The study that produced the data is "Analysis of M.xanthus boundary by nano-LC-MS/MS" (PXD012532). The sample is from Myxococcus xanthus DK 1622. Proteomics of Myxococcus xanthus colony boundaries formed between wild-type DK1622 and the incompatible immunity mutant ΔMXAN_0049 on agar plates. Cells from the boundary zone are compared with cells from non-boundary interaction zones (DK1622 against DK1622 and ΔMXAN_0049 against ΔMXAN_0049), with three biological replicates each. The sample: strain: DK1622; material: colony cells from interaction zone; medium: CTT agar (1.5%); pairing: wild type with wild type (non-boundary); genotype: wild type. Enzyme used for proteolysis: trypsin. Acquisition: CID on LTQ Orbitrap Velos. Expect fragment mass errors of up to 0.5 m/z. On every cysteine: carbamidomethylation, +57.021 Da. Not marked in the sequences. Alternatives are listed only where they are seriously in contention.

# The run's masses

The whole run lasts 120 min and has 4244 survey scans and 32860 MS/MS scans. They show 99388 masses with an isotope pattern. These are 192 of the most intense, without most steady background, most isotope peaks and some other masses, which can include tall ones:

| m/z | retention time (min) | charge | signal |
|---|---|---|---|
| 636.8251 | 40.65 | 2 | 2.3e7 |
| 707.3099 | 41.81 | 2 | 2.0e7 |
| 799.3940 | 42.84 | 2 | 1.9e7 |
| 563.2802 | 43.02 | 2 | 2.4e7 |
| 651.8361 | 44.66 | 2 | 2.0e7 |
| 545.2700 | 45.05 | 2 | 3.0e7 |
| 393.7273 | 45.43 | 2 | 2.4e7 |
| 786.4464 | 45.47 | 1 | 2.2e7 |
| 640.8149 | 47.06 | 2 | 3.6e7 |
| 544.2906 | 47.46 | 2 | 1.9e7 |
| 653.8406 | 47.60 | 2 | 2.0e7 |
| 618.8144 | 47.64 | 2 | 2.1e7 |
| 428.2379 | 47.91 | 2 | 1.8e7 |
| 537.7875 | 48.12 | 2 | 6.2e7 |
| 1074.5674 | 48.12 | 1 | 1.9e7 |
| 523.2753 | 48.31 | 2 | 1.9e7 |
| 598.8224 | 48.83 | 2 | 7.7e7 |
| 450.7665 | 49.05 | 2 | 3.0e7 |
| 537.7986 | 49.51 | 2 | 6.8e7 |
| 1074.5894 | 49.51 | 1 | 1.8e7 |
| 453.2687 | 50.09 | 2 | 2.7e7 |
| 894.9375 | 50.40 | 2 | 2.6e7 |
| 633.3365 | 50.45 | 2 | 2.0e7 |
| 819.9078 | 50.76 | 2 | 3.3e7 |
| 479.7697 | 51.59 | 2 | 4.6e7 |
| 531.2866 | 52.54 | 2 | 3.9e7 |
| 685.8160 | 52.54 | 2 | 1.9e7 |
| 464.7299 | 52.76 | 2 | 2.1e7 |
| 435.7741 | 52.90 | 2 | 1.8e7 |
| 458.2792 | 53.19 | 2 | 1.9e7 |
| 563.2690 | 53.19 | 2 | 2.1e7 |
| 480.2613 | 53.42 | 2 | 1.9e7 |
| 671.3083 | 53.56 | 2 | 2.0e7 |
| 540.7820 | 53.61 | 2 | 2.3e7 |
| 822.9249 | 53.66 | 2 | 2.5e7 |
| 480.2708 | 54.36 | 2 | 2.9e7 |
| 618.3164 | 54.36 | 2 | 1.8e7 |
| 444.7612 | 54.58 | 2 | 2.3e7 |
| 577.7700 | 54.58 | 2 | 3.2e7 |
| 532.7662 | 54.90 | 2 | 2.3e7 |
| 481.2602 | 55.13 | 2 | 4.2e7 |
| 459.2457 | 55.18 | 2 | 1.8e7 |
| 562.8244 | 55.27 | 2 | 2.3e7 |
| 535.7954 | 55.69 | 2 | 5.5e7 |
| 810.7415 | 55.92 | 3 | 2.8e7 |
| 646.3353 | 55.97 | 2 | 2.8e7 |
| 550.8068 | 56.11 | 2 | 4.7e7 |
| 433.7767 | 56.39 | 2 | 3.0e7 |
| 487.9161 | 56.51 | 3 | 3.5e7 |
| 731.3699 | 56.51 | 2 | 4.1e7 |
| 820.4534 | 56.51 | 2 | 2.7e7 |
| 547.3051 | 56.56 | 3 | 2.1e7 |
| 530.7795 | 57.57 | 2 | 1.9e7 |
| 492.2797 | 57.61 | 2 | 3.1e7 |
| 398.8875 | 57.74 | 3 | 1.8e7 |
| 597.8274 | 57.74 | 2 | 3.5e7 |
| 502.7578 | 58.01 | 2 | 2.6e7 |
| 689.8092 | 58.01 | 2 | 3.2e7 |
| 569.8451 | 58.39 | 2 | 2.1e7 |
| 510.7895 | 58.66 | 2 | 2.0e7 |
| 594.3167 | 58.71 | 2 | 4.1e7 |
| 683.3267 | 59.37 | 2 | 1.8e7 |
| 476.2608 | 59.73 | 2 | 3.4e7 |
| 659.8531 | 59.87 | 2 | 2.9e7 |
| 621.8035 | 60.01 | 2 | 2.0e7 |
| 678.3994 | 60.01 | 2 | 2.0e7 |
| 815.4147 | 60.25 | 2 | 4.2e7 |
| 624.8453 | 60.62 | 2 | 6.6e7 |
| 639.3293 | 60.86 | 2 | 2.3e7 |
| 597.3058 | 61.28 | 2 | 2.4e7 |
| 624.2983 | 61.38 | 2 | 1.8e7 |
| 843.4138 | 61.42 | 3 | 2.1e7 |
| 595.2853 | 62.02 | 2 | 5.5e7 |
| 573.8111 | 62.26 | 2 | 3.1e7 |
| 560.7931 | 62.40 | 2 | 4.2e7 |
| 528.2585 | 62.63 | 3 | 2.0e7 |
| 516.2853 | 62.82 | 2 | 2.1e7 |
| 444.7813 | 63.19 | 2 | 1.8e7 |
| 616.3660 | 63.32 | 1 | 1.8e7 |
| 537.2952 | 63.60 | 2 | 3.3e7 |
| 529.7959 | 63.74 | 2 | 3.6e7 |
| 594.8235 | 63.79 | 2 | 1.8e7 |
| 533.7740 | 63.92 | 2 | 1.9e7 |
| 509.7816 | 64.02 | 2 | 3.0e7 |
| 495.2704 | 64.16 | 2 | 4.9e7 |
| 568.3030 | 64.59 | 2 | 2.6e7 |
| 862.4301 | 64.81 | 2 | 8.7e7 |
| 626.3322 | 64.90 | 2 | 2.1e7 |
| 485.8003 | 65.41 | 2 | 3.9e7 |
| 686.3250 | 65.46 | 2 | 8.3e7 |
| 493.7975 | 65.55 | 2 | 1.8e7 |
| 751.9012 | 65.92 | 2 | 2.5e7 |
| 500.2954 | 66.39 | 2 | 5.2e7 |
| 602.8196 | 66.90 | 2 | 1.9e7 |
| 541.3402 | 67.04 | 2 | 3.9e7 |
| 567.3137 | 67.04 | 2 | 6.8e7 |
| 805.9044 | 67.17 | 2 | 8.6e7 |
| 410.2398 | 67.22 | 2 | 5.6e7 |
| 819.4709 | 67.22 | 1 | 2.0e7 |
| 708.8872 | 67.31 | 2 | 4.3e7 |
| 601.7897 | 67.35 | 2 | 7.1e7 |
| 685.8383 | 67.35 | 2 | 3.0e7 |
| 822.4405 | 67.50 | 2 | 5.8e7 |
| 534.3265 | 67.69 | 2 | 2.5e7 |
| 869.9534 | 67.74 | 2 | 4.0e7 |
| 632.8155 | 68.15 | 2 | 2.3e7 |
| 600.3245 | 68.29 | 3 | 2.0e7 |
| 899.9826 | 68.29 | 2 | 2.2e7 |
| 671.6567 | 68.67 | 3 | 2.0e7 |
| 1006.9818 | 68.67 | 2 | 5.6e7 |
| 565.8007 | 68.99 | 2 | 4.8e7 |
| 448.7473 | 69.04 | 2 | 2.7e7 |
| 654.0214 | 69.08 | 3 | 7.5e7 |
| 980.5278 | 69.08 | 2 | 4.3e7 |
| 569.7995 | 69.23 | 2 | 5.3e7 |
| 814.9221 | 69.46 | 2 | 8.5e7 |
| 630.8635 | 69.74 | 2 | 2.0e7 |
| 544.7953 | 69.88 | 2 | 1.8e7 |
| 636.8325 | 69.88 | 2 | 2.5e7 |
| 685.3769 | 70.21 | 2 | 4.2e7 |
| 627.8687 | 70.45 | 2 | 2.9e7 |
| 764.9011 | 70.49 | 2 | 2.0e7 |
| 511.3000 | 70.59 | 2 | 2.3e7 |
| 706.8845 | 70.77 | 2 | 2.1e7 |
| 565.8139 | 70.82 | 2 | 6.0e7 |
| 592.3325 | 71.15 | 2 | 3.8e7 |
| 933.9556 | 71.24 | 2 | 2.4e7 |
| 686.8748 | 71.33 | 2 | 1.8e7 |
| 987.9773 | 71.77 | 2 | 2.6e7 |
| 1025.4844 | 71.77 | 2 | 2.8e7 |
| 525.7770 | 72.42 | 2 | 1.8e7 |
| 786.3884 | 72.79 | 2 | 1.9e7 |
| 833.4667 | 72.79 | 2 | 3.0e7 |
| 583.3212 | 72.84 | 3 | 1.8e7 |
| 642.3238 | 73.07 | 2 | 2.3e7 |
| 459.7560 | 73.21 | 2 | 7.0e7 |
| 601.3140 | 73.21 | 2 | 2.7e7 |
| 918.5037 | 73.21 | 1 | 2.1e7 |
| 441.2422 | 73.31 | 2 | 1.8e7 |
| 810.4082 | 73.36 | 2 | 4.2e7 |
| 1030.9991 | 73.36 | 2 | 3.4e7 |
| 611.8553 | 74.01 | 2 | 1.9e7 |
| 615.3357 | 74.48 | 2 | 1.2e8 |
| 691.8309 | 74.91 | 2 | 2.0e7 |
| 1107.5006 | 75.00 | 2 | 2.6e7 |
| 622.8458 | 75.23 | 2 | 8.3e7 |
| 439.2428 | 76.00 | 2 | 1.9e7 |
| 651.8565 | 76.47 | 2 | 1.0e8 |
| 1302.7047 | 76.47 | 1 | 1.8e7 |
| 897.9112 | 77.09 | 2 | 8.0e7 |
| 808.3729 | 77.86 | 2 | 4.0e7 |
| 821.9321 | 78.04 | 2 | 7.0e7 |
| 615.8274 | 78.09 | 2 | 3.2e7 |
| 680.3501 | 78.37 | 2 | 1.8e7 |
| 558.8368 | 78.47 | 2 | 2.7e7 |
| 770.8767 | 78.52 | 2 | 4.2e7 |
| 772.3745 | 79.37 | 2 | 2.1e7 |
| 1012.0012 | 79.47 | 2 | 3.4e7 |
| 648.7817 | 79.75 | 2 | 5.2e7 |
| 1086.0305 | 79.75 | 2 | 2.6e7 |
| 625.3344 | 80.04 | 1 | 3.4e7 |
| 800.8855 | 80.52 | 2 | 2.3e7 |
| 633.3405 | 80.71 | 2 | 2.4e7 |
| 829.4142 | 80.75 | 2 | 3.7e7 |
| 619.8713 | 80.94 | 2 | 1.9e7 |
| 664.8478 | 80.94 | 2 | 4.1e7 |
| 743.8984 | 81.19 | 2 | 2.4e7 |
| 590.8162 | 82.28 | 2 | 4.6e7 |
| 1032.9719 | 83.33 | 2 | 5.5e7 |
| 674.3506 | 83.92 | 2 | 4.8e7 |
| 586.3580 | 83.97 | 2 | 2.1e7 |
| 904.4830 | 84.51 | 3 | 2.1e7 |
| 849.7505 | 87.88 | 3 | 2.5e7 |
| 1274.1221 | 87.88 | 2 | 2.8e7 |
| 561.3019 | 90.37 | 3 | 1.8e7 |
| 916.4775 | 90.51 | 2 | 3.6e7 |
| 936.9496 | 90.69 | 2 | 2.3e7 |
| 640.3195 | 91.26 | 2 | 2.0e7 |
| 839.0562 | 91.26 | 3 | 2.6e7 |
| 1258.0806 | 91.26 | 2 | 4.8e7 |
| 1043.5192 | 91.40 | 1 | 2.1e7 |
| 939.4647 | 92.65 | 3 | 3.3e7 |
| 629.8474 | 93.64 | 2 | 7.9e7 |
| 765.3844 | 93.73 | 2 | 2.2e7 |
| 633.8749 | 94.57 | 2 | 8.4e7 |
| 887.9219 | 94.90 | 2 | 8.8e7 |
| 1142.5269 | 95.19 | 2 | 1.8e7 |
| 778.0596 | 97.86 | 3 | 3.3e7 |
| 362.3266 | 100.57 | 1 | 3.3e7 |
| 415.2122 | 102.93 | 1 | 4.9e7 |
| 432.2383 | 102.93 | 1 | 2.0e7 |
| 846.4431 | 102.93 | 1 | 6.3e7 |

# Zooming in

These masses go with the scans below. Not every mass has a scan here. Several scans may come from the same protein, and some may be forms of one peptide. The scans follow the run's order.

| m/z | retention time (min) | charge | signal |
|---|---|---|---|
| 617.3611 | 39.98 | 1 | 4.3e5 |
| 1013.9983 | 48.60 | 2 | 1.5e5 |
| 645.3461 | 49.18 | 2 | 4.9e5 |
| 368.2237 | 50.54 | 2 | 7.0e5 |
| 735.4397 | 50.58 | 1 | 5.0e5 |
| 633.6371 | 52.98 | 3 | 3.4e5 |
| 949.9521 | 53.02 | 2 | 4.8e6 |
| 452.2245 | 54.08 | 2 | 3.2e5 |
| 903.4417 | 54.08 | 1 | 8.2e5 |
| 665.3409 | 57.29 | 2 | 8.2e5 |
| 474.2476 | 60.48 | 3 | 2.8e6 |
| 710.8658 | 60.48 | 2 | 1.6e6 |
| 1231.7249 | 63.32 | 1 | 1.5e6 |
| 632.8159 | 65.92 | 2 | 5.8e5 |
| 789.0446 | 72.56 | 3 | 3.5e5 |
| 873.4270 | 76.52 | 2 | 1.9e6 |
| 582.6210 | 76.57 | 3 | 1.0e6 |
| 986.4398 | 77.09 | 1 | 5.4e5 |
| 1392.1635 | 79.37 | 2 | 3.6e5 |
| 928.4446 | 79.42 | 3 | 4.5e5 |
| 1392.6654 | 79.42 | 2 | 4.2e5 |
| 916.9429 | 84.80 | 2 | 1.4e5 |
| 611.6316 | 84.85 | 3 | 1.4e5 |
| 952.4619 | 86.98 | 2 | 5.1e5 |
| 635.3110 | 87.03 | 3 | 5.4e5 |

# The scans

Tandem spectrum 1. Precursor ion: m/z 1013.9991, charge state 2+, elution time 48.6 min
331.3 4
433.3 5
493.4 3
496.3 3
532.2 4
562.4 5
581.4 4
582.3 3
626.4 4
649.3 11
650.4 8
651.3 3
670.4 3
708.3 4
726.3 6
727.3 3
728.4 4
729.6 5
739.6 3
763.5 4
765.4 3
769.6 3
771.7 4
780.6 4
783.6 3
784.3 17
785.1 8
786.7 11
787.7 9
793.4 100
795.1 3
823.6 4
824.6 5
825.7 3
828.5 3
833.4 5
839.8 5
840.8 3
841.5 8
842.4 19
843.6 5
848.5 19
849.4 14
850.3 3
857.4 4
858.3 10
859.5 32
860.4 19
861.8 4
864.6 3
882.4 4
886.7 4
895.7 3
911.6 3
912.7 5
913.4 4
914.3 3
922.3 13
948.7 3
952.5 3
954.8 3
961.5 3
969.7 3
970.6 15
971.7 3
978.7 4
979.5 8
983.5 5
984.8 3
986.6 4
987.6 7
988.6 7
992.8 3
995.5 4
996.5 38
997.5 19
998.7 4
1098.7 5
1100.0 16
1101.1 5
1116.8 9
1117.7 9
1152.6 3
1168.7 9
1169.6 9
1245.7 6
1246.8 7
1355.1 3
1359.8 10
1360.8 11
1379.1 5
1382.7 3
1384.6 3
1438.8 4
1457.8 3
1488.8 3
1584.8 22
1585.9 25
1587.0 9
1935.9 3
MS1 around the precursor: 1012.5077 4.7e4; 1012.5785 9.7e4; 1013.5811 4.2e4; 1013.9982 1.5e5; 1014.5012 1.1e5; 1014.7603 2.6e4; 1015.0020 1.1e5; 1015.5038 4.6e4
Likeliest peptide: AIEEPGANEEQPLSEASKK
How sure: very strong, 99%
Source protein: Uncharacterized protein (MXAN_0572, Q1DET2)
Labelled peaks: 433.3 -> y4+, 562.4 -> y5+, 649.3 -> y6+, 765.4 -> b8-NH3+, 793.4 -> y15++, 841.5 -> y8-H2O+, 842.4 -> y8-NH3+, 843.6 -> y8-NH3+ isotope, 848.5 -> y16-H2O++, 857.4 -> y16++, 859.5 -> y8+, 860.4 -> y8+ isotope, 911.6 -> b9+, 922.3 -> y17++, 970.6 -> y9-NH3+, 971.7 -> y9-NH3+ isotope, 978.7 -> y18++, 987.6 -> y9+, 1098.7 -> y10-H2O+, 1116.8 -> y10+, 1168.7 -> b11+, 1245.7 -> y11+, 1359.8 -> y12+, 1360.8 -> b13-H2O+, 1584.8 -> y15+, 1585.9 -> y15+ isotope

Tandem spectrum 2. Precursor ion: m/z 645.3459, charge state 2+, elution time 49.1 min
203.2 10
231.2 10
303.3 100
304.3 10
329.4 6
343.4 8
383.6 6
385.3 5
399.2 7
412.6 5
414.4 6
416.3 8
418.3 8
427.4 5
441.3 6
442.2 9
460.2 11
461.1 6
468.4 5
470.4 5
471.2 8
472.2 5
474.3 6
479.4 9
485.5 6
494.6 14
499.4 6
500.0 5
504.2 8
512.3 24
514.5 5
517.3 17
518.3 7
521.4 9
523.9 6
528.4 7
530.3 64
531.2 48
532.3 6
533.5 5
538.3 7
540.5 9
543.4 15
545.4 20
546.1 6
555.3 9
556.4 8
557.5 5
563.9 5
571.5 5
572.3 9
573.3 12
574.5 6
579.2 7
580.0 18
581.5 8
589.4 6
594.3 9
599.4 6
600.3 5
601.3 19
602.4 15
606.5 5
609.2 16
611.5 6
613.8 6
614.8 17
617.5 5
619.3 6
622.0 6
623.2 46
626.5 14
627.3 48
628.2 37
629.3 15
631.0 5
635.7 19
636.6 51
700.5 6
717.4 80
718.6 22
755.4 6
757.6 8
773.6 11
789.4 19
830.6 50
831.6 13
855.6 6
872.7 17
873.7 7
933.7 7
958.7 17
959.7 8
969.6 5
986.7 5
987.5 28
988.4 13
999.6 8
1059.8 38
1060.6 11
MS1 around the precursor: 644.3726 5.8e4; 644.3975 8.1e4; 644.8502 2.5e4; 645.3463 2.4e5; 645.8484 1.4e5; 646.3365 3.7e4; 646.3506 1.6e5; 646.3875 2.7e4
Likeliest peptide: MVTQLAEVDKR
How sure: very strong, 99%
Source protein: Uncharacterized protein (MXAN_0572, Q1DET2)
Labelled peaks: 203.2 -> a2+, 231.2 -> b2+, 303.3 -> y2+, 418.3 -> y3+, 442.2 -> b4-H2O+, 460.2 -> b4+, 499.4 -> y4-H2O+, 517.3 -> y4+, 518.3 -> y4+ isotope, 530.3 -> y9++, 555.3 -> b5-H2O+, 573.3 -> b5+, 574.5 -> b5+ isotope, 580.0 -> y10++, 626.5 -> b6-H2O+, 636.6 -> parent-H2O++, 700.5 -> y6-NH3+, 717.4 -> y6+, 718.6 -> y6+ isotope, 755.4 -> b7-H2O+, 773.6 -> b7+, 830.6 -> y7+, 831.6 -> y7+ isotope, 855.6 -> b8-NH3+, 872.7 -> b8+, 873.7 -> b8+ isotope, 958.7 -> y8+, 959.7 -> y8+ isotope, 969.6 -> b9-H2O+, 987.5 -> b9+, 988.4 -> b9+ isotope, 1059.8 -> y9+, 1060.6 -> y9+ isotope

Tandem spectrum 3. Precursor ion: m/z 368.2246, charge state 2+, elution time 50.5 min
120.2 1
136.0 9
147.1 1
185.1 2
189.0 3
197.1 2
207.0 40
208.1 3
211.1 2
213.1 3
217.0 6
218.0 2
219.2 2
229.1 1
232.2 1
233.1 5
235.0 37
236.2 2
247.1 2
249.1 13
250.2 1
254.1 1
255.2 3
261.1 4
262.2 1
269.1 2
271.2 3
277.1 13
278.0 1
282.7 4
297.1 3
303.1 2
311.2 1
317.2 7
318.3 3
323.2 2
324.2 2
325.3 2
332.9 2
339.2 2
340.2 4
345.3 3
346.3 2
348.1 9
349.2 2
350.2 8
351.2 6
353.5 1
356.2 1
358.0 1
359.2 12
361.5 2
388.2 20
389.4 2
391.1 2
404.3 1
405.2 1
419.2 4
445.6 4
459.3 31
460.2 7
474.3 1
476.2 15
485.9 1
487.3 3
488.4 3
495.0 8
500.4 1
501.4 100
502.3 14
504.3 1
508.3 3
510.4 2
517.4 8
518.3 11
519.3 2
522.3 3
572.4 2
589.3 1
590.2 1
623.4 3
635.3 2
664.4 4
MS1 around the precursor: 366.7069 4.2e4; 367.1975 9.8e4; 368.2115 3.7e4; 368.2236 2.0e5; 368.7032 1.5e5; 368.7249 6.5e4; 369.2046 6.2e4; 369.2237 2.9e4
Likeliest peptide: AYIAGLK
How sure: very strong, 99%
Source protein: Uncharacterized protein (MXAN_0572, Q1DET2)
Labelled peaks: 136.0 -> immonium Y, 207.0 -> a2+, 217.0 -> b2-H2O+, 235.0 -> b2+, 317.2 -> y3+, 348.1 -> b3+, 359.2 -> parent-H2O++, 388.2 -> y4+, 389.4 -> y4+ isotope, 419.2 -> b4+, 476.2 -> b5+, 501.4 -> y5+, 502.3 -> y5+ isotope, 664.4 -> y6+

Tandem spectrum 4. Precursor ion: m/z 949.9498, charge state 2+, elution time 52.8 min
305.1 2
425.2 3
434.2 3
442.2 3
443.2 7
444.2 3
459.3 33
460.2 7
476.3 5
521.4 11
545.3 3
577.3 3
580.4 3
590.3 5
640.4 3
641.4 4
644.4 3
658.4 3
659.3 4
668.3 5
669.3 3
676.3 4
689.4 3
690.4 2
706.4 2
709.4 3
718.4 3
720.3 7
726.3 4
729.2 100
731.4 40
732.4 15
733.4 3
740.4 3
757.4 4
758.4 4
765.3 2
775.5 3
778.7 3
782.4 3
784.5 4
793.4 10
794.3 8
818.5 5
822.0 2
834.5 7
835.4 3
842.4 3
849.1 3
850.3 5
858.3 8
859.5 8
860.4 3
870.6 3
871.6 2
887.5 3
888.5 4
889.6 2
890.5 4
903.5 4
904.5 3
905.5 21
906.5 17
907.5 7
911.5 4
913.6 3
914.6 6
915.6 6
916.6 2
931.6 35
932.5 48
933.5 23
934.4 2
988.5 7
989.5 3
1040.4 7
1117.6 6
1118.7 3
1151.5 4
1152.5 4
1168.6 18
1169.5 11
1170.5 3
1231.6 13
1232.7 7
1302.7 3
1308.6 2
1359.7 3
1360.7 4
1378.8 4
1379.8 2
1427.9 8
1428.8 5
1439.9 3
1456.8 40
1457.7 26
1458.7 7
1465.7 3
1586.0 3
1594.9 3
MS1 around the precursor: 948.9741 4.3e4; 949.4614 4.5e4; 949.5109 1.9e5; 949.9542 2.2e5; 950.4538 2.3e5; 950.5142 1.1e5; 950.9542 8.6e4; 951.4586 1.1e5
Compared with scan 1, this peptide measures about 128.10 Da lighter. Recurring here: scan 1's b9+ and b11+. Moved by the same mass: that scan's y4+ to 305.1 (y3+ here), y5+ to 434.2 (y4+ here), y6+ to 521.4 (y5+ here), y8+ to 731.4 (y7+ here), y9+ to 859.5 (y8+ here).
Likeliest peptide: AIEEPGANEEQPLSEASK
How sure: very strong, 99%
Source protein: Uncharacterized protein (MXAN_0572, Q1DET2)
Labelled peaks: 305.1 -> y3+, 425.2 -> b4-H2O+, 434.2 -> y4+, 443.2 -> b4+, 444.2 -> b4+ isotope, 521.4 -> y5+, 640.4 -> a7+, 668.3 -> b7+, 669.3 -> b7+ isotope, 729.2 -> y14++, 731.4 -> y7+, 732.4 -> y7+ isotope, 765.3 -> b8-NH3+, 782.4 -> b8+, 793.4 -> y15++, 859.5 -> y8+, 860.4 -> y8+ isotope, 905.5 -> y17-H2O++, 911.5 -> b9+, 988.5 -> y9+, 989.5 -> y9+ isotope, 1040.4 -> b10+, 1117.6 -> y10+, 1118.7 -> y10+ isotope, 1151.5 -> b11-NH3+, 1168.6 -> b11+, 1169.5 -> b11+ isotope, 1231.6 -> y11+, 1232.7 -> y11+ isotope, 1302.7 -> y12+, 1359.7 -> y13+, 1360.7 -> b13-H2O+, 1378.8 -> b13+, 1379.8 -> b13+ isotope, 1456.8 -> y14+, 1457.7 -> y14+ isotope, 1465.7 -> b14+

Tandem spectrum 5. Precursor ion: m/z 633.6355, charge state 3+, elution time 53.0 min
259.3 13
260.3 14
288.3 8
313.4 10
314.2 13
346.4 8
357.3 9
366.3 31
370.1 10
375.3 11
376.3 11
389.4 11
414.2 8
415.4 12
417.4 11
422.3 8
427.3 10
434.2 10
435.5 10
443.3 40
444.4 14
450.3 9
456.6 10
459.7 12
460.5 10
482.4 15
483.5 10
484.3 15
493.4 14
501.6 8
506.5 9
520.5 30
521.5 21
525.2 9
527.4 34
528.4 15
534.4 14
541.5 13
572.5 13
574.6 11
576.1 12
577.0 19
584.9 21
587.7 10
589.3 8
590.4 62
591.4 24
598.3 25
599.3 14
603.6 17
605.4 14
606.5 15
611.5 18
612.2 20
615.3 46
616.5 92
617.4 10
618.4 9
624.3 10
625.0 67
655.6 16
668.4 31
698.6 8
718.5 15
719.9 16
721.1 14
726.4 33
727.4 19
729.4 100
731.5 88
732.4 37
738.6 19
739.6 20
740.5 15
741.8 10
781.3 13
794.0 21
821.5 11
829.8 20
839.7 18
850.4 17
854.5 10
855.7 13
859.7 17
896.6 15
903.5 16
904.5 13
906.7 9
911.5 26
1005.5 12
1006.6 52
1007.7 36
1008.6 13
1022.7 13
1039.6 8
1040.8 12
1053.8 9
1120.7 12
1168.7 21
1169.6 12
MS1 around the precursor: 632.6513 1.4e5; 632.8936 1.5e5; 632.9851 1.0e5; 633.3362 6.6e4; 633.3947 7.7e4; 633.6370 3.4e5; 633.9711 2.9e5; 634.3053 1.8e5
The same neutral mass as scan 4, at another charge and at about the same time. The peaks in common include that scan's b4+, b7+, b9+, b11+, y4+, y7+ and y8+.
Likeliest peptide: AIEEPGANEEQPLSEASK
How sure: moderate, 80%
Source protein: Uncharacterized protein (MXAN_0572, Q1DET2), if the peptide is right
Labelled peaks: 314.2 -> b3+, 366.3 -> y7++, 434.2 -> y4+, 443.3 -> b4+, 444.4 -> b4+ isotope, 456.6 -> b9++, 584.9 -> b11++, 616.5 -> y11++, 668.4 -> b7+, 731.5 -> y7+, 732.4 -> y7+ isotope, 859.7 -> y8+, 911.5 -> b9+, 1168.7 -> b11+, 1169.6 -> b11+ isotope

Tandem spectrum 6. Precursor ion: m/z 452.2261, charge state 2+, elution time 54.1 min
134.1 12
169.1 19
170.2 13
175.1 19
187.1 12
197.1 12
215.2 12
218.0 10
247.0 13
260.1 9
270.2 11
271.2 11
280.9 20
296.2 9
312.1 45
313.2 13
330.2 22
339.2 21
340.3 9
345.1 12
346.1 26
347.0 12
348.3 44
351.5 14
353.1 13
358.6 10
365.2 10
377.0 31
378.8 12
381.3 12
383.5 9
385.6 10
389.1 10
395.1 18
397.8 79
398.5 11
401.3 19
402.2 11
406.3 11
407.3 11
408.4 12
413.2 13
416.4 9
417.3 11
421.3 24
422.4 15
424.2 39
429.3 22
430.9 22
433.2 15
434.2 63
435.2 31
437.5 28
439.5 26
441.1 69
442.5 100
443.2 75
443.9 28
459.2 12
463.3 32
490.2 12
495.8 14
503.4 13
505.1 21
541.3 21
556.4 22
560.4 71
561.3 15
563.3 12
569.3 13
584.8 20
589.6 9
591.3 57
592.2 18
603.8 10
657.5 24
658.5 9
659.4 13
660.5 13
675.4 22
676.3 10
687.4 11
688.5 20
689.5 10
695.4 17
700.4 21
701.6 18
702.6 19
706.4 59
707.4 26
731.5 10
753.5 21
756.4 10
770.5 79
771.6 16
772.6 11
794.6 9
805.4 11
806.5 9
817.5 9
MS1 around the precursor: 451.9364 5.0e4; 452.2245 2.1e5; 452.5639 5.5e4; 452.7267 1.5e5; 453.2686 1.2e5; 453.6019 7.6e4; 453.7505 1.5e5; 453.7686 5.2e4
Likeliest peptide: AQLQDTLD
How sure: strong, 95%
Source protein: Uncharacterized protein (MXAN_0572, Q1DET2)
Labelled peaks: 134.1 -> y1+, 247.0 -> y2+, 296.2 -> b3-NH3+, 348.3 -> y3+, 441.1 -> b4+, 443.2 -> parent-H2O++, 463.3 -> y4+, 556.4 -> b5+, 591.3 -> y5+, 592.2 -> y5+ isotope, 657.5 -> b6+, 658.5 -> b6+ isotope, 770.5 -> b7+, 771.6 -> b7+ isotope

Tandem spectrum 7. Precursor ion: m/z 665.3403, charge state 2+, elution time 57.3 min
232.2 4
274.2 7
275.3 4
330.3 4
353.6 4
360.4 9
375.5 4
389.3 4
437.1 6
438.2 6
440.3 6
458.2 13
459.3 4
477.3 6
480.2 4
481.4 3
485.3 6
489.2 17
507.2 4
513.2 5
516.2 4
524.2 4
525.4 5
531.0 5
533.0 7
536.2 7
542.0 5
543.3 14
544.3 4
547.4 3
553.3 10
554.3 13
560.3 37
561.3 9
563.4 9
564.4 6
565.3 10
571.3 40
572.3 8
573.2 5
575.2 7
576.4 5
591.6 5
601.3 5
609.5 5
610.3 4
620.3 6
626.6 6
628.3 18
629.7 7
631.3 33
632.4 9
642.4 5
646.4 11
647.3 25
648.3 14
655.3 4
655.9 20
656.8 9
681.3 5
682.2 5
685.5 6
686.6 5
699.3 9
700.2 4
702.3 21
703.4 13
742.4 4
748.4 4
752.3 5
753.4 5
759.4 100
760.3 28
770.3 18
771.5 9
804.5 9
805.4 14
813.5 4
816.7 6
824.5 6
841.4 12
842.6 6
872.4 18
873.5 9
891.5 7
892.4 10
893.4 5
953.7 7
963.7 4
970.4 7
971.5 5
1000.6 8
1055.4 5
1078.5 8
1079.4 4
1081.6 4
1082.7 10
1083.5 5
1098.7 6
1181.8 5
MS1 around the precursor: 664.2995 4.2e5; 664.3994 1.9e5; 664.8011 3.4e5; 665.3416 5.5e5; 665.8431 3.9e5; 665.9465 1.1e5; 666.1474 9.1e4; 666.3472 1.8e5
Likeliest peptide: SLEQIGAAAEQGR
How sure: very strong, 99%
Source protein: Uncharacterized protein (MXAN_0572, Q1DET2)
Labelled peaks: 232.2 -> y2+, 330.3 -> b3+, 440.3 -> b4-H2O+, 458.2 -> b4+, 459.3 -> b4+ isotope, 489.2 -> y4+, 543.3 -> a5+, 553.3 -> b5-H2O+, 554.3 -> b5-NH3+, 560.3 -> y5+, 561.3 -> y5+ isotope, 565.3 -> y11++, 571.3 -> b5+, 572.3 -> b5+ isotope, 628.3 -> b6+, 631.3 -> y6+, 632.4 -> y6+ isotope, 681.3 -> b7-H2O+, 699.3 -> b7+, 700.2 -> b7+ isotope, 702.3 -> y7+, 703.4 -> y7+ isotope, 752.3 -> b8-H2O+, 759.4 -> y8+, 760.3 -> y8+ isotope, 770.3 -> b8+, 771.5 -> b8+ isotope, 841.4 -> b9+, 842.6 -> b9+ isotope, 872.4 -> y9+, 873.5 -> y9+ isotope, 970.4 -> b10+, 971.5 -> b10+ isotope, 1000.6 -> y10+, 1081.6 -> b11-NH3+, 1098.7 -> b11+

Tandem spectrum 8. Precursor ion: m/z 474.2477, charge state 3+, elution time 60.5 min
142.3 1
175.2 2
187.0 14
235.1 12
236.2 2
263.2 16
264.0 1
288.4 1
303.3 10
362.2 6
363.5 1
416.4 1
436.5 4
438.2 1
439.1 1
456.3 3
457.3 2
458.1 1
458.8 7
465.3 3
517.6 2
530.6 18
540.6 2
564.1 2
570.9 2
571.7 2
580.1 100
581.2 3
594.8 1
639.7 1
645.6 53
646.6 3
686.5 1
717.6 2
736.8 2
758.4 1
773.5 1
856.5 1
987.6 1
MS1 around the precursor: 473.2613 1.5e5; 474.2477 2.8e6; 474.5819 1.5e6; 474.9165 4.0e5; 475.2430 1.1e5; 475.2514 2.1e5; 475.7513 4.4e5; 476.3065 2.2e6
Against scan 2, the neutral mass is about 131.04 Da heavier. The peaks in common include that scan's y2+, y9++ and y10++. Moved by the same mass: scan 2's b2+ to 362.2 (b3+ here).
Likeliest peptide: MMVTQLAEVDKR
How sure: very strong, 99%
Source protein: Uncharacterized protein (MXAN_0572, Q1DET2)
Labelled peaks: 235.1 -> a2+, 263.2 -> b2+, 303.3 -> y2+, 362.2 -> b3+, 530.6 -> y9++, 570.9 -> y10-H2O++, 580.1 -> y10++, 645.6 -> y11++

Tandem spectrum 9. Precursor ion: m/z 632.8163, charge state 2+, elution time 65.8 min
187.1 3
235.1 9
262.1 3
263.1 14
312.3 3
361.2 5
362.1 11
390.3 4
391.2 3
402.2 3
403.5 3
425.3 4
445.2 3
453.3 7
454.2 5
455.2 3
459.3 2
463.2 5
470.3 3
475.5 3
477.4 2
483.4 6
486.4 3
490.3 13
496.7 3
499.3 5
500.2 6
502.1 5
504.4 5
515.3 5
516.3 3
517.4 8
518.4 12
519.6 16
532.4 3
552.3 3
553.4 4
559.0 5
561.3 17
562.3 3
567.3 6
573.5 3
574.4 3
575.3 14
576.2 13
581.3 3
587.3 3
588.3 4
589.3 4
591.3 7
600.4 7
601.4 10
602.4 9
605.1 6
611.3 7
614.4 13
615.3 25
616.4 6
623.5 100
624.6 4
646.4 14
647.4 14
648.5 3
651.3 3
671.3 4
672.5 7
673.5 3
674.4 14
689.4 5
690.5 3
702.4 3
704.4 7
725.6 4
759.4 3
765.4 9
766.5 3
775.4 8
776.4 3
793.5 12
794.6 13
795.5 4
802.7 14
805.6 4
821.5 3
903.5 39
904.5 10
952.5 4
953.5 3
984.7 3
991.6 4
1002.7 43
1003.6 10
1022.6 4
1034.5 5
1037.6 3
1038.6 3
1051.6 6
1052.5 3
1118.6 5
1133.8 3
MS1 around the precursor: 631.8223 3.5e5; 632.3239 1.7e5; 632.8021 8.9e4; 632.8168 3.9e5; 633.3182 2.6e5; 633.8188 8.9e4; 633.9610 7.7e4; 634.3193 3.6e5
Likeliest peptide: MMVTQLAEVDK
How sure: very strong, 99%
Source protein: Uncharacterized protein (MXAN_0572, Q1DET2)
Labelled peaks: 235.1 -> a2+, 263.1 -> b2+, 361.2 -> y3+, 362.1 -> b3+, 445.2 -> b4-H2O+, 463.2 -> b4+, 490.3 -> y4+, 561.3 -> y5+, 562.3 -> y5+ isotope, 591.3 -> b5+, 623.5 -> parent-H2O++, 674.4 -> y6+, 704.4 -> b6+, 775.4 -> b7+, 776.4 -> b7+ isotope, 802.7 -> y7+, 903.5 -> y8+, 1002.7 -> y9+, 1118.6 -> b10+

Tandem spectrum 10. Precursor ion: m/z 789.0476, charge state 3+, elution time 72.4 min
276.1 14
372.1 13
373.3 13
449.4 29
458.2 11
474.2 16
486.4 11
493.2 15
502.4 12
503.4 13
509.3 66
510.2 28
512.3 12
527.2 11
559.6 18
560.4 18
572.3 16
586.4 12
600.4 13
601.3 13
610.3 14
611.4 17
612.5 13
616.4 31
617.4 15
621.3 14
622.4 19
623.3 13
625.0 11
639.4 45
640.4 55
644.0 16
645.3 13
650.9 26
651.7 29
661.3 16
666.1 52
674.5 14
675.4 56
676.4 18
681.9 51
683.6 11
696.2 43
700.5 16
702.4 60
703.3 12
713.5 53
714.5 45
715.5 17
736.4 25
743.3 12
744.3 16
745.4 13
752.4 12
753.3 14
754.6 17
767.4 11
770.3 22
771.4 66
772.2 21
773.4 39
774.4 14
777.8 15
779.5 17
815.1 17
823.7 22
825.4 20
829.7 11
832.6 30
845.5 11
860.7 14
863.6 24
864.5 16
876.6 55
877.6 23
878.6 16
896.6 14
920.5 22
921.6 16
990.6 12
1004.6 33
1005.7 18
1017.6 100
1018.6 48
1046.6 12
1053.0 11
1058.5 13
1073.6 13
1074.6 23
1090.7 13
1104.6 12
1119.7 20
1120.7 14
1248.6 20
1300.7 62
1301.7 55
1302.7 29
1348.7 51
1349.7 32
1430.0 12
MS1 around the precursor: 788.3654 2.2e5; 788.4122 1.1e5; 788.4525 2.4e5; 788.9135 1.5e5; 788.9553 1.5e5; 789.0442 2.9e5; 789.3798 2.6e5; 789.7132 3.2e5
Likeliest peptide: no peptide assigned

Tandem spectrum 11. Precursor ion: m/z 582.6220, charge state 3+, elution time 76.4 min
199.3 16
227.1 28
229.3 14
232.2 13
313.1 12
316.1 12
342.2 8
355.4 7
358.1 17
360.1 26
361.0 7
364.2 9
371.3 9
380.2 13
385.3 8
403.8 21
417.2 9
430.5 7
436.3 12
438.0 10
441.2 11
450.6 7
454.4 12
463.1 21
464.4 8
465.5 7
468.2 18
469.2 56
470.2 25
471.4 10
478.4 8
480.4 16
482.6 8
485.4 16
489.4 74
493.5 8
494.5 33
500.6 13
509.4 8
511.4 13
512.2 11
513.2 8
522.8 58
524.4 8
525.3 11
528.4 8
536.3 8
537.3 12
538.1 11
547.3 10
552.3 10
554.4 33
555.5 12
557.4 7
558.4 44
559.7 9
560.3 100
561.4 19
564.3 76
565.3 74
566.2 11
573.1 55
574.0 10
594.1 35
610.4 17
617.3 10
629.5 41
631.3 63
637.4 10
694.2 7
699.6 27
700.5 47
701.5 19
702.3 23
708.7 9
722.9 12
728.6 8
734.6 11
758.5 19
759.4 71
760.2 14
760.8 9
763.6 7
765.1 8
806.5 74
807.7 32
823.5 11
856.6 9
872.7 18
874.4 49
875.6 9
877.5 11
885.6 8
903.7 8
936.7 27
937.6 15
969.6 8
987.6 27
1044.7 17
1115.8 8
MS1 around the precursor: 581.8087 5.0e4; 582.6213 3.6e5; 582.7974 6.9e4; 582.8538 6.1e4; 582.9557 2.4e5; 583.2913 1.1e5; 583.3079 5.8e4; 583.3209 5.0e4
Relative to scan 7, this peptide measures about 416.18 Da heavier. The peaks in common include scan 7's y2+, y4+, y5+, y6+, y7+ and y8+. Moved by the same mass: that scan's b4+ to 874.4 (b8+ here), b5+ to 987.6 (b9+ here).
Likeliest peptide: MVADSLEQIGAAAEQGR
How sure: very strong, 99%
Source protein: Uncharacterized protein (MXAN_0572, Q1DET2)
Labelled peaks: 232.2 -> y2+, 342.2 -> y3-H2O+, 360.1 -> y3+, 361.0 -> y3+ isotope, 380.2 -> y8++, 417.2 -> b4+, 438.0 -> b8++, 485.4 -> b9-H2O++, 489.4 -> y4+, 494.5 -> b9++, 522.8 -> b10++, 558.4 -> b11++, 560.3 -> y5+, 561.4 -> y5+ isotope, 594.1 -> b12++, 617.3 -> b6+, 629.5 -> b13++, 631.3 -> y6+, 702.3 -> y7+, 722.9 -> y14++, 758.5 -> y15++, 759.4 -> y8+, 874.4 -> b8+, 875.6 -> b8+ isotope, 987.6 -> b9+

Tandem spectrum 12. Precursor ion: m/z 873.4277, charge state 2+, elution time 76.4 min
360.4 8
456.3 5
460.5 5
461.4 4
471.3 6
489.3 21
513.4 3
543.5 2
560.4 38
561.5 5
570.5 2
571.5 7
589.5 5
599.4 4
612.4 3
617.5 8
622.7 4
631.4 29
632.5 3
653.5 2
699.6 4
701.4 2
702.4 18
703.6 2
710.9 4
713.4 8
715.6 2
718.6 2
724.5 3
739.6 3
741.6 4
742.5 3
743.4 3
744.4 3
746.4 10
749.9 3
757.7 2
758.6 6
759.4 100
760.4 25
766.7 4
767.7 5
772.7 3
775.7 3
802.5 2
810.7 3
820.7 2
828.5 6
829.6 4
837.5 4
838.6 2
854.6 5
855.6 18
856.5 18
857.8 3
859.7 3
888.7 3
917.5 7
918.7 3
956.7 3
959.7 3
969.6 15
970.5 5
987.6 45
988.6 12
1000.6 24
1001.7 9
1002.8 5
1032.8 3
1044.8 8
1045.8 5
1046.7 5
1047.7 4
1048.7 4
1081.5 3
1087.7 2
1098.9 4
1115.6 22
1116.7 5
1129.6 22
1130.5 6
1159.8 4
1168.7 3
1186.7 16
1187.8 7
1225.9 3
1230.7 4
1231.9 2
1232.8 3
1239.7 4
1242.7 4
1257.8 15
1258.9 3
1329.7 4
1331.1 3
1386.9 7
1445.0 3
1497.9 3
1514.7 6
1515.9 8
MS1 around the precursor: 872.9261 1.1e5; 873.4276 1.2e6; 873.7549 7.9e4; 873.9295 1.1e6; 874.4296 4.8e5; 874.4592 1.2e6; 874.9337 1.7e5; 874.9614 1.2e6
Same neutral mass as scan 11, at another charge and at about the same time. Shared peaks include scan 11's b6+, b9+, y3+, y4+, y5+, y6+, y7+ and y8+.
Likeliest peptide: MVADSLEQIGAAAEQGR
How sure: very strong, 99%
Source protein: Uncharacterized protein (MXAN_0572, Q1DET2)
Labelled peaks: 360.4 -> y3+, 471.3 -> y4-H2O+, 489.3 -> y4+, 560.4 -> y5+, 561.5 -> y5+ isotope, 599.4 -> b6-H2O+, 617.5 -> b6+, 631.4 -> y6+, 632.5 -> y6+ isotope, 702.4 -> y7+, 703.6 -> y7+ isotope, 746.4 -> b7+, 759.4 -> y8+, 760.4 -> y8+ isotope, 854.6 -> y9-H2O+, 855.6 -> y9-NH3+, 969.6 -> b9-H2O+, 987.6 -> b9+, 988.6 -> b9+ isotope, 1000.6 -> y10+, 1001.7 -> y10+ isotope, 1044.8 -> b10+, 1045.8 -> b10+ isotope, 1115.6 -> b11+, 1116.7 -> b11+ isotope, 1129.6 -> y11+, 1130.5 -> y11+ isotope, 1168.7 -> b12-H2O+, 1186.7 -> b12+, 1187.8 -> b12+ isotope, 1239.7 -> b13-H2O+, 1242.7 -> y12+, 1257.8 -> b13+, 1258.9 -> b13+ isotope, 1514.7 -> b15+

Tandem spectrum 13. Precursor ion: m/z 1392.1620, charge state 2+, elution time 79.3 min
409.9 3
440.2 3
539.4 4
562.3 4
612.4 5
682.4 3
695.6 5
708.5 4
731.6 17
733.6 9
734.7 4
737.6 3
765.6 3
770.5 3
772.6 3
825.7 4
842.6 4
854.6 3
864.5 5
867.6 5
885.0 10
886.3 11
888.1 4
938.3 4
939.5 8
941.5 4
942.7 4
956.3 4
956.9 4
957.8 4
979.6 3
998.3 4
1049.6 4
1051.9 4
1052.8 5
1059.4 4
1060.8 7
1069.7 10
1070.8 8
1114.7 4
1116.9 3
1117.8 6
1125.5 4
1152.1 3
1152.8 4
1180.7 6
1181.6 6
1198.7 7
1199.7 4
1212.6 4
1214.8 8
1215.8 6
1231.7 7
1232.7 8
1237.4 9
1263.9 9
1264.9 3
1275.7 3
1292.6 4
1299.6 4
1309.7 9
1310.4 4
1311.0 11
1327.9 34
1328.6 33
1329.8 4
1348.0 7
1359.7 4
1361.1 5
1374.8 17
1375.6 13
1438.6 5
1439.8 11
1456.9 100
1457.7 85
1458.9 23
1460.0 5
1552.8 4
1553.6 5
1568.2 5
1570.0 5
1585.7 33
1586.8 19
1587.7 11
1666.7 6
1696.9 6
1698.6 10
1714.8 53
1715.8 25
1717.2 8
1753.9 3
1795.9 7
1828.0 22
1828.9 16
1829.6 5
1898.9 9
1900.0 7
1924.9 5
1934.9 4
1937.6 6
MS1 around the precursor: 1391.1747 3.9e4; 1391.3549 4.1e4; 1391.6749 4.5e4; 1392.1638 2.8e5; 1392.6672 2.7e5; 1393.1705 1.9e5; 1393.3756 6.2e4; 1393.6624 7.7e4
Compared with scan 4, this peptide measures about 884.42 Da heavier. Recurring here: that scan's y7+, y10+, y11+, y13+ and y14+. Shifted by that mass: scan 4's b4+ to 1327.9 (b12+ here), b7+ to 1552.8 (b15+ here), b9+ to 1795.9 (b17+ here), b10+ to 1924.9 (b18+ here).
Likeliest peptide: AQLQDTLDAIEEPGANEEQPLSEASK
How sure: very strong, 99%
Source protein: Uncharacterized protein (MXAN_0572, Q1DET2)
Labelled peaks: 539.4 -> b5-NH3+, 731.6 -> y7+, 770.5 -> b7+, 842.6 -> y8-NH3+, 867.6 -> b8-H2O+, 939.5 -> b9-NH3+, 1052.8 -> b10-NH3+, 1069.7 -> b10+, 1070.8 -> b10+ isotope, 1114.7 -> y21++, 1117.8 -> y10+, 1180.7 -> b11-H2O+, 1181.6 -> b11-NH3+, 1198.7 -> b11+, 1199.7 -> b11+ isotope, 1231.7 -> y11+, 1309.7 -> b12-H2O+, 1327.9 -> b12+, 1359.7 -> y13+, 1439.8 -> y14-NH3+, 1456.9 -> y14+, 1457.7 -> y14+ isotope, 1552.8 -> b15+, 1553.6 -> b15+ isotope, 1585.7 -> y15+, 1586.8 -> y15+ isotope, 1696.9 -> y16-H2O+, 1714.8 -> y16+, 1715.8 -> y16+ isotope, 1795.9 -> b17+, 1828.0 -> y17+, 1828.9 -> y17+ isotope, 1898.9 -> y18+, 1900.0 -> y18+ isotope, 1924.9 -> b18+

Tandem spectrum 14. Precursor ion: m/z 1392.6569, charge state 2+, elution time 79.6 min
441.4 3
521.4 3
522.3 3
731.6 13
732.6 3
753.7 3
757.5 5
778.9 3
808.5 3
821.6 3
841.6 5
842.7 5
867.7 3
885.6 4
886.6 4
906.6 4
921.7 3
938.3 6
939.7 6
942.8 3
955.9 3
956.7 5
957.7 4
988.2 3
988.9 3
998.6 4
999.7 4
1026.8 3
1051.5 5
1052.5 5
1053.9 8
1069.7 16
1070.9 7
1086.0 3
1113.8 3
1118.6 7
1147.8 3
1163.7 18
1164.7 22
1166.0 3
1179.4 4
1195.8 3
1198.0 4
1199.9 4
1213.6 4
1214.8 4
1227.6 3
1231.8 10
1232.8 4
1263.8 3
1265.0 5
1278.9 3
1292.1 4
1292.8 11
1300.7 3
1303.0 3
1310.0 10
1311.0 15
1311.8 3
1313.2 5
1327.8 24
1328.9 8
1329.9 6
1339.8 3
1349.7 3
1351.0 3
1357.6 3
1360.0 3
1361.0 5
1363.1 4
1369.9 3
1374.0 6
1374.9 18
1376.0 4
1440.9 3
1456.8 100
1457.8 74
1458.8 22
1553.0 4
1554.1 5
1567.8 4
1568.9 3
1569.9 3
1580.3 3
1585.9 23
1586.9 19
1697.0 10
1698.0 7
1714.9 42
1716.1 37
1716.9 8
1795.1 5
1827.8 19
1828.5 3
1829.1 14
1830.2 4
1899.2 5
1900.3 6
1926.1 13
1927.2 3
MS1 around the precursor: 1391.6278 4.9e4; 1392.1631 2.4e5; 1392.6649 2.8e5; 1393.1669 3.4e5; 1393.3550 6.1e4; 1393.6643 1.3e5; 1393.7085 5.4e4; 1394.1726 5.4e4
Likeliest peptide: AQLQDTLDAIEEPGANEEQPLSEASK at M+1
How sure: weak, 60%
Also possible: AQ(+0.98)LQDTLDAIEEPGANEEQPLSEASK (very weak, 10%); AQLQ(+0.98)DTLDAIEEPGANEEQPLSEASK (very weak, 10%)
Source protein: Uncharacterized protein (MXAN_0572, Q1DET2)
Labelled peaks, taking the likeliest candidate: 441.4 -> b4+, 521.4 -> y5+, 731.6 -> y7+, 732.6 -> y7+ isotope, 841.6 -> y8-H2O+, 885.6 -> b8+, 939.7 -> b9-NH3+, 956.7 -> b9+, 957.7 -> b9+ isotope, 1069.7 -> b10+, 1070.9 -> b10+ isotope, 1231.8 -> y11+, 1232.8 -> y11+ isotope, 1292.8 -> y24++, 1327.8 -> b12+, 1328.9 -> b12+ isotope, 1456.8 -> y14+, 1457.8 -> y14+ isotope, 1553.0 -> b15+, 1567.8 -> y15-H2O+, 1585.9 -> y15+, 1586.9 -> y15+ isotope, 1714.9 -> y16+, 1716.1 -> y16+ isotope, 1827.8 -> y17+

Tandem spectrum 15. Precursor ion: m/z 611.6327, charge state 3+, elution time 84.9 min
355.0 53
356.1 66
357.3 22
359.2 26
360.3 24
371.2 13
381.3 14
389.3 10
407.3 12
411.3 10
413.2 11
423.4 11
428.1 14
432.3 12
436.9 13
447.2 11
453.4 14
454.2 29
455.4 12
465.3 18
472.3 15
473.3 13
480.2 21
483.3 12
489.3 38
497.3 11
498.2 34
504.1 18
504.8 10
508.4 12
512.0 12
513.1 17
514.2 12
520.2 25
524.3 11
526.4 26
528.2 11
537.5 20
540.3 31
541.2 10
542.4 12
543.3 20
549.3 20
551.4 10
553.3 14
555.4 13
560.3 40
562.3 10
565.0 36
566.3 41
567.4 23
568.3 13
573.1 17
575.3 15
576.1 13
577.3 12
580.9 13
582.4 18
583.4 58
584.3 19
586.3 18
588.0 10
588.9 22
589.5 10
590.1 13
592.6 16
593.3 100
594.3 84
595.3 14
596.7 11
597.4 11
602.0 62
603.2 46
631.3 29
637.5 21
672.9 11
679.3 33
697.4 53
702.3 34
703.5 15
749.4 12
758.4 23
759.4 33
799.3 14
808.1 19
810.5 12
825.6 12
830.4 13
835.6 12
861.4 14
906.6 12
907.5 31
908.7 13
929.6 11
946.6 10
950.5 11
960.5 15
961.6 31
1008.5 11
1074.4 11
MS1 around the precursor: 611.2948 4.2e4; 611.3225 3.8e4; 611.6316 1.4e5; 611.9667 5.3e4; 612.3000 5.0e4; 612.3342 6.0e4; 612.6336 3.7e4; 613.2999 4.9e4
Relative to scan 11, the neutral mass is about 87.03 Da heavier. Shared peaks include that scan's y3+, y4+, y5+, y6+, y7+ and y8+. Shifted by that mass, divided by the ion's charge: scan 11's b8+ to 961.6 (b9+ here), b10++ to 566.3 (b11++ here), b11++ to 602.0 (b12++ here), b12++ to 637.5 (b13++ here), b13++ to 672.9 (b14++ here).
Likeliest peptide: SMVADSLEQIGAAAEQGR
How sure: very strong, 99%
Source protein: Uncharacterized protein (MXAN_0572, Q1DET2)
Labelled peaks: 360.3 -> y3+, 371.2 -> b4-H2O+, 389.3 -> b4+, 436.9 -> y9++, 472.3 -> y4-NH3+ or b9-H2O++, 489.3 -> y4+, 543.3 -> y5-NH3+, 560.3 -> y5+, 566.3 -> b11++, 602.0 -> b12++, 631.3 -> y6+, 637.5 -> b13++, 672.9 -> b14++, 702.3 -> y7+, 703.5 -> y7+ isotope, 759.4 -> y8+, 808.1 -> y16++, 961.6 -> b9+

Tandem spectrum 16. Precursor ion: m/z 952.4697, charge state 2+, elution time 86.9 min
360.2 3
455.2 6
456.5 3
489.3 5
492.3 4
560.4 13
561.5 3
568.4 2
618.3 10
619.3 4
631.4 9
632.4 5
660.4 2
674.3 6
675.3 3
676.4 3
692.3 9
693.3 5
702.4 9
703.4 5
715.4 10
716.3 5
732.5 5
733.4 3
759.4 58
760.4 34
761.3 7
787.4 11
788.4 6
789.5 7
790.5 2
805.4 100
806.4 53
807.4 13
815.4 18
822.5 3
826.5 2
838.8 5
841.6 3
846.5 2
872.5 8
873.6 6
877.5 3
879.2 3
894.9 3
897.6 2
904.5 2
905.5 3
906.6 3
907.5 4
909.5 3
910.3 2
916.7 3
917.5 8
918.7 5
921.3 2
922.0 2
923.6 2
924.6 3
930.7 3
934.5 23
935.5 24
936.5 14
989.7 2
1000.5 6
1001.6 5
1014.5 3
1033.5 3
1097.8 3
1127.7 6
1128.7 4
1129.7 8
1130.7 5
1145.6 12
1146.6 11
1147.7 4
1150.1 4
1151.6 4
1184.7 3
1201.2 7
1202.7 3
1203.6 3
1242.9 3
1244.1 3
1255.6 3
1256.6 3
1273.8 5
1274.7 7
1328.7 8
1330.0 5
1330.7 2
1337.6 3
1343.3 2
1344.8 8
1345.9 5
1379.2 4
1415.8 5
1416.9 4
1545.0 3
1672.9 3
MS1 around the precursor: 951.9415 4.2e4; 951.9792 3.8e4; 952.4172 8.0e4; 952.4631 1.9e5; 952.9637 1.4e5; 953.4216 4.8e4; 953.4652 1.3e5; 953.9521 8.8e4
Relative to scan 15, this peptide measures about 71.05 Da heavier. Recurring here: that scan's y3+, y4+, y5+, y6+, y7+ and y8+.
Likeliest peptide: ASMVADSLEQIGAAAEQGR
How sure: very strong, 99%
Source protein: Uncharacterized protein (MXAN_0572, Q1DET2)
Labelled peaks: 360.2 -> y3+, 489.3 -> y4+, 560.4 -> y5+, 561.5 -> y5+ isotope, 631.4 -> y6+, 632.4 -> y6+ isotope, 702.4 -> y7+, 703.4 -> y7+ isotope, 759.4 -> y8+, 760.4 -> y8+ isotope, 872.5 -> y9+, 904.5 -> b9+, 1000.5 -> y10+, 1001.6 -> y10+ isotope, 1014.5 -> b10-H2O+, 1127.7 -> b11-H2O+, 1129.7 -> y11+, 1130.7 -> y11+ isotope, 1145.6 -> b11+, 1146.6 -> b11+ isotope, 1184.7 -> b12-H2O+, 1202.7 -> b12+, 1203.6 -> b12+ isotope, 1255.6 -> b13-H2O+, 1256.6 -> b13-NH3+, 1273.8 -> b13+, 1344.8 -> b14+, 1345.9 -> b14+ isotope, 1415.8 -> b15+, 1416.9 -> b15+ isotope, 1672.9 -> b17+

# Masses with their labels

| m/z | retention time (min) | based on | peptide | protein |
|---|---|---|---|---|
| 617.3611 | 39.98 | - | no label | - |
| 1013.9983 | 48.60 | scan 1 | AIEEPGANEEQPLSEASKK | Uncharacterized protein (Q1DET2) |
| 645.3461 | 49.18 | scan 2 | MVTQLAEVDKR | Uncharacterized protein (Q1DET2) |
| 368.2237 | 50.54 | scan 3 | AYIAGLK | Uncharacterized protein (Q1DET2) |
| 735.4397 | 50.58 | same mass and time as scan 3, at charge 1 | AYIAGLK | Uncharacterized protein (Q1DET2) |
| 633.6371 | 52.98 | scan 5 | AIEEPGANEEQPLSEASK (uncertain) | Uncharacterized protein (Q1DET2), if the peptide is right |
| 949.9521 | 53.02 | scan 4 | AIEEPGANEEQPLSEASK | Uncharacterized protein (Q1DET2) |
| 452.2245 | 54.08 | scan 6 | AQLQDTLD | Uncharacterized protein (Q1DET2) |
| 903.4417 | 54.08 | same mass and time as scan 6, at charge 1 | AQLQDTLD | Uncharacterized protein (Q1DET2) |
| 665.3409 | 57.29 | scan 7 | SLEQIGAAAEQGR | Uncharacterized protein (Q1DET2) |
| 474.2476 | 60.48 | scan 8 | MMVTQLAEVDKR | Uncharacterized protein (Q1DET2) |
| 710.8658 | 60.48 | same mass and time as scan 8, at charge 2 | MMVTQLAEVDKR | Uncharacterized protein (Q1DET2) |
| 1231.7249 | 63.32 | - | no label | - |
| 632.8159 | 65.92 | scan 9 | MMVTQLAEVDK | Uncharacterized protein (Q1DET2) |
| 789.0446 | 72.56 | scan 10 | no label | - |
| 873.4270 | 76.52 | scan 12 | MVADSLEQIGAAAEQGR | Uncharacterized protein (Q1DET2) |
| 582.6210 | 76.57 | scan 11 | MVADSLEQIGAAAEQGR | Uncharacterized protein (Q1DET2) |
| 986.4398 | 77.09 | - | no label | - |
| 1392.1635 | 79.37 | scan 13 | AQLQDTLDAIEEPGANEEQPLSEASK | Uncharacterized protein (Q1DET2) |
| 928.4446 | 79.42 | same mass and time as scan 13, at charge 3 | AQLQDTLDAIEEPGANEEQPLSEASK | Uncharacterized protein (Q1DET2) |
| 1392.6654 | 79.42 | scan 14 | AQLQDTLDAIEEPGANEEQPLSEASK at M+1 (modification uncertain) | Uncharacterized protein (Q1DET2) |
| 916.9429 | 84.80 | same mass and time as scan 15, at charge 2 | SMVADSLEQIGAAAEQGR | Uncharacterized protein (Q1DET2) |
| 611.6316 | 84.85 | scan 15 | SMVADSLEQIGAAAEQGR | Uncharacterized protein (Q1DET2) |
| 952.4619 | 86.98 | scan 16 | ASMVADSLEQIGAAAEQGR | Uncharacterized protein (Q1DET2) |
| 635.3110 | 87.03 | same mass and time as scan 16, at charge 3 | ASMVADSLEQIGAAAEQGR | Uncharacterized protein (Q1DET2) |

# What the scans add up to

- Scans 1, 2, 3, 4, 6, 7, 8, 9, 11, 12, 13, 14, 15 and 16: 12 peptides of Uncharacterized protein (MXAN_0572, Q1DET2). These scans cover residues 134-140, 158-176, 178-189 and 208-234 of its 276 residues. Scan 5 may belong here too.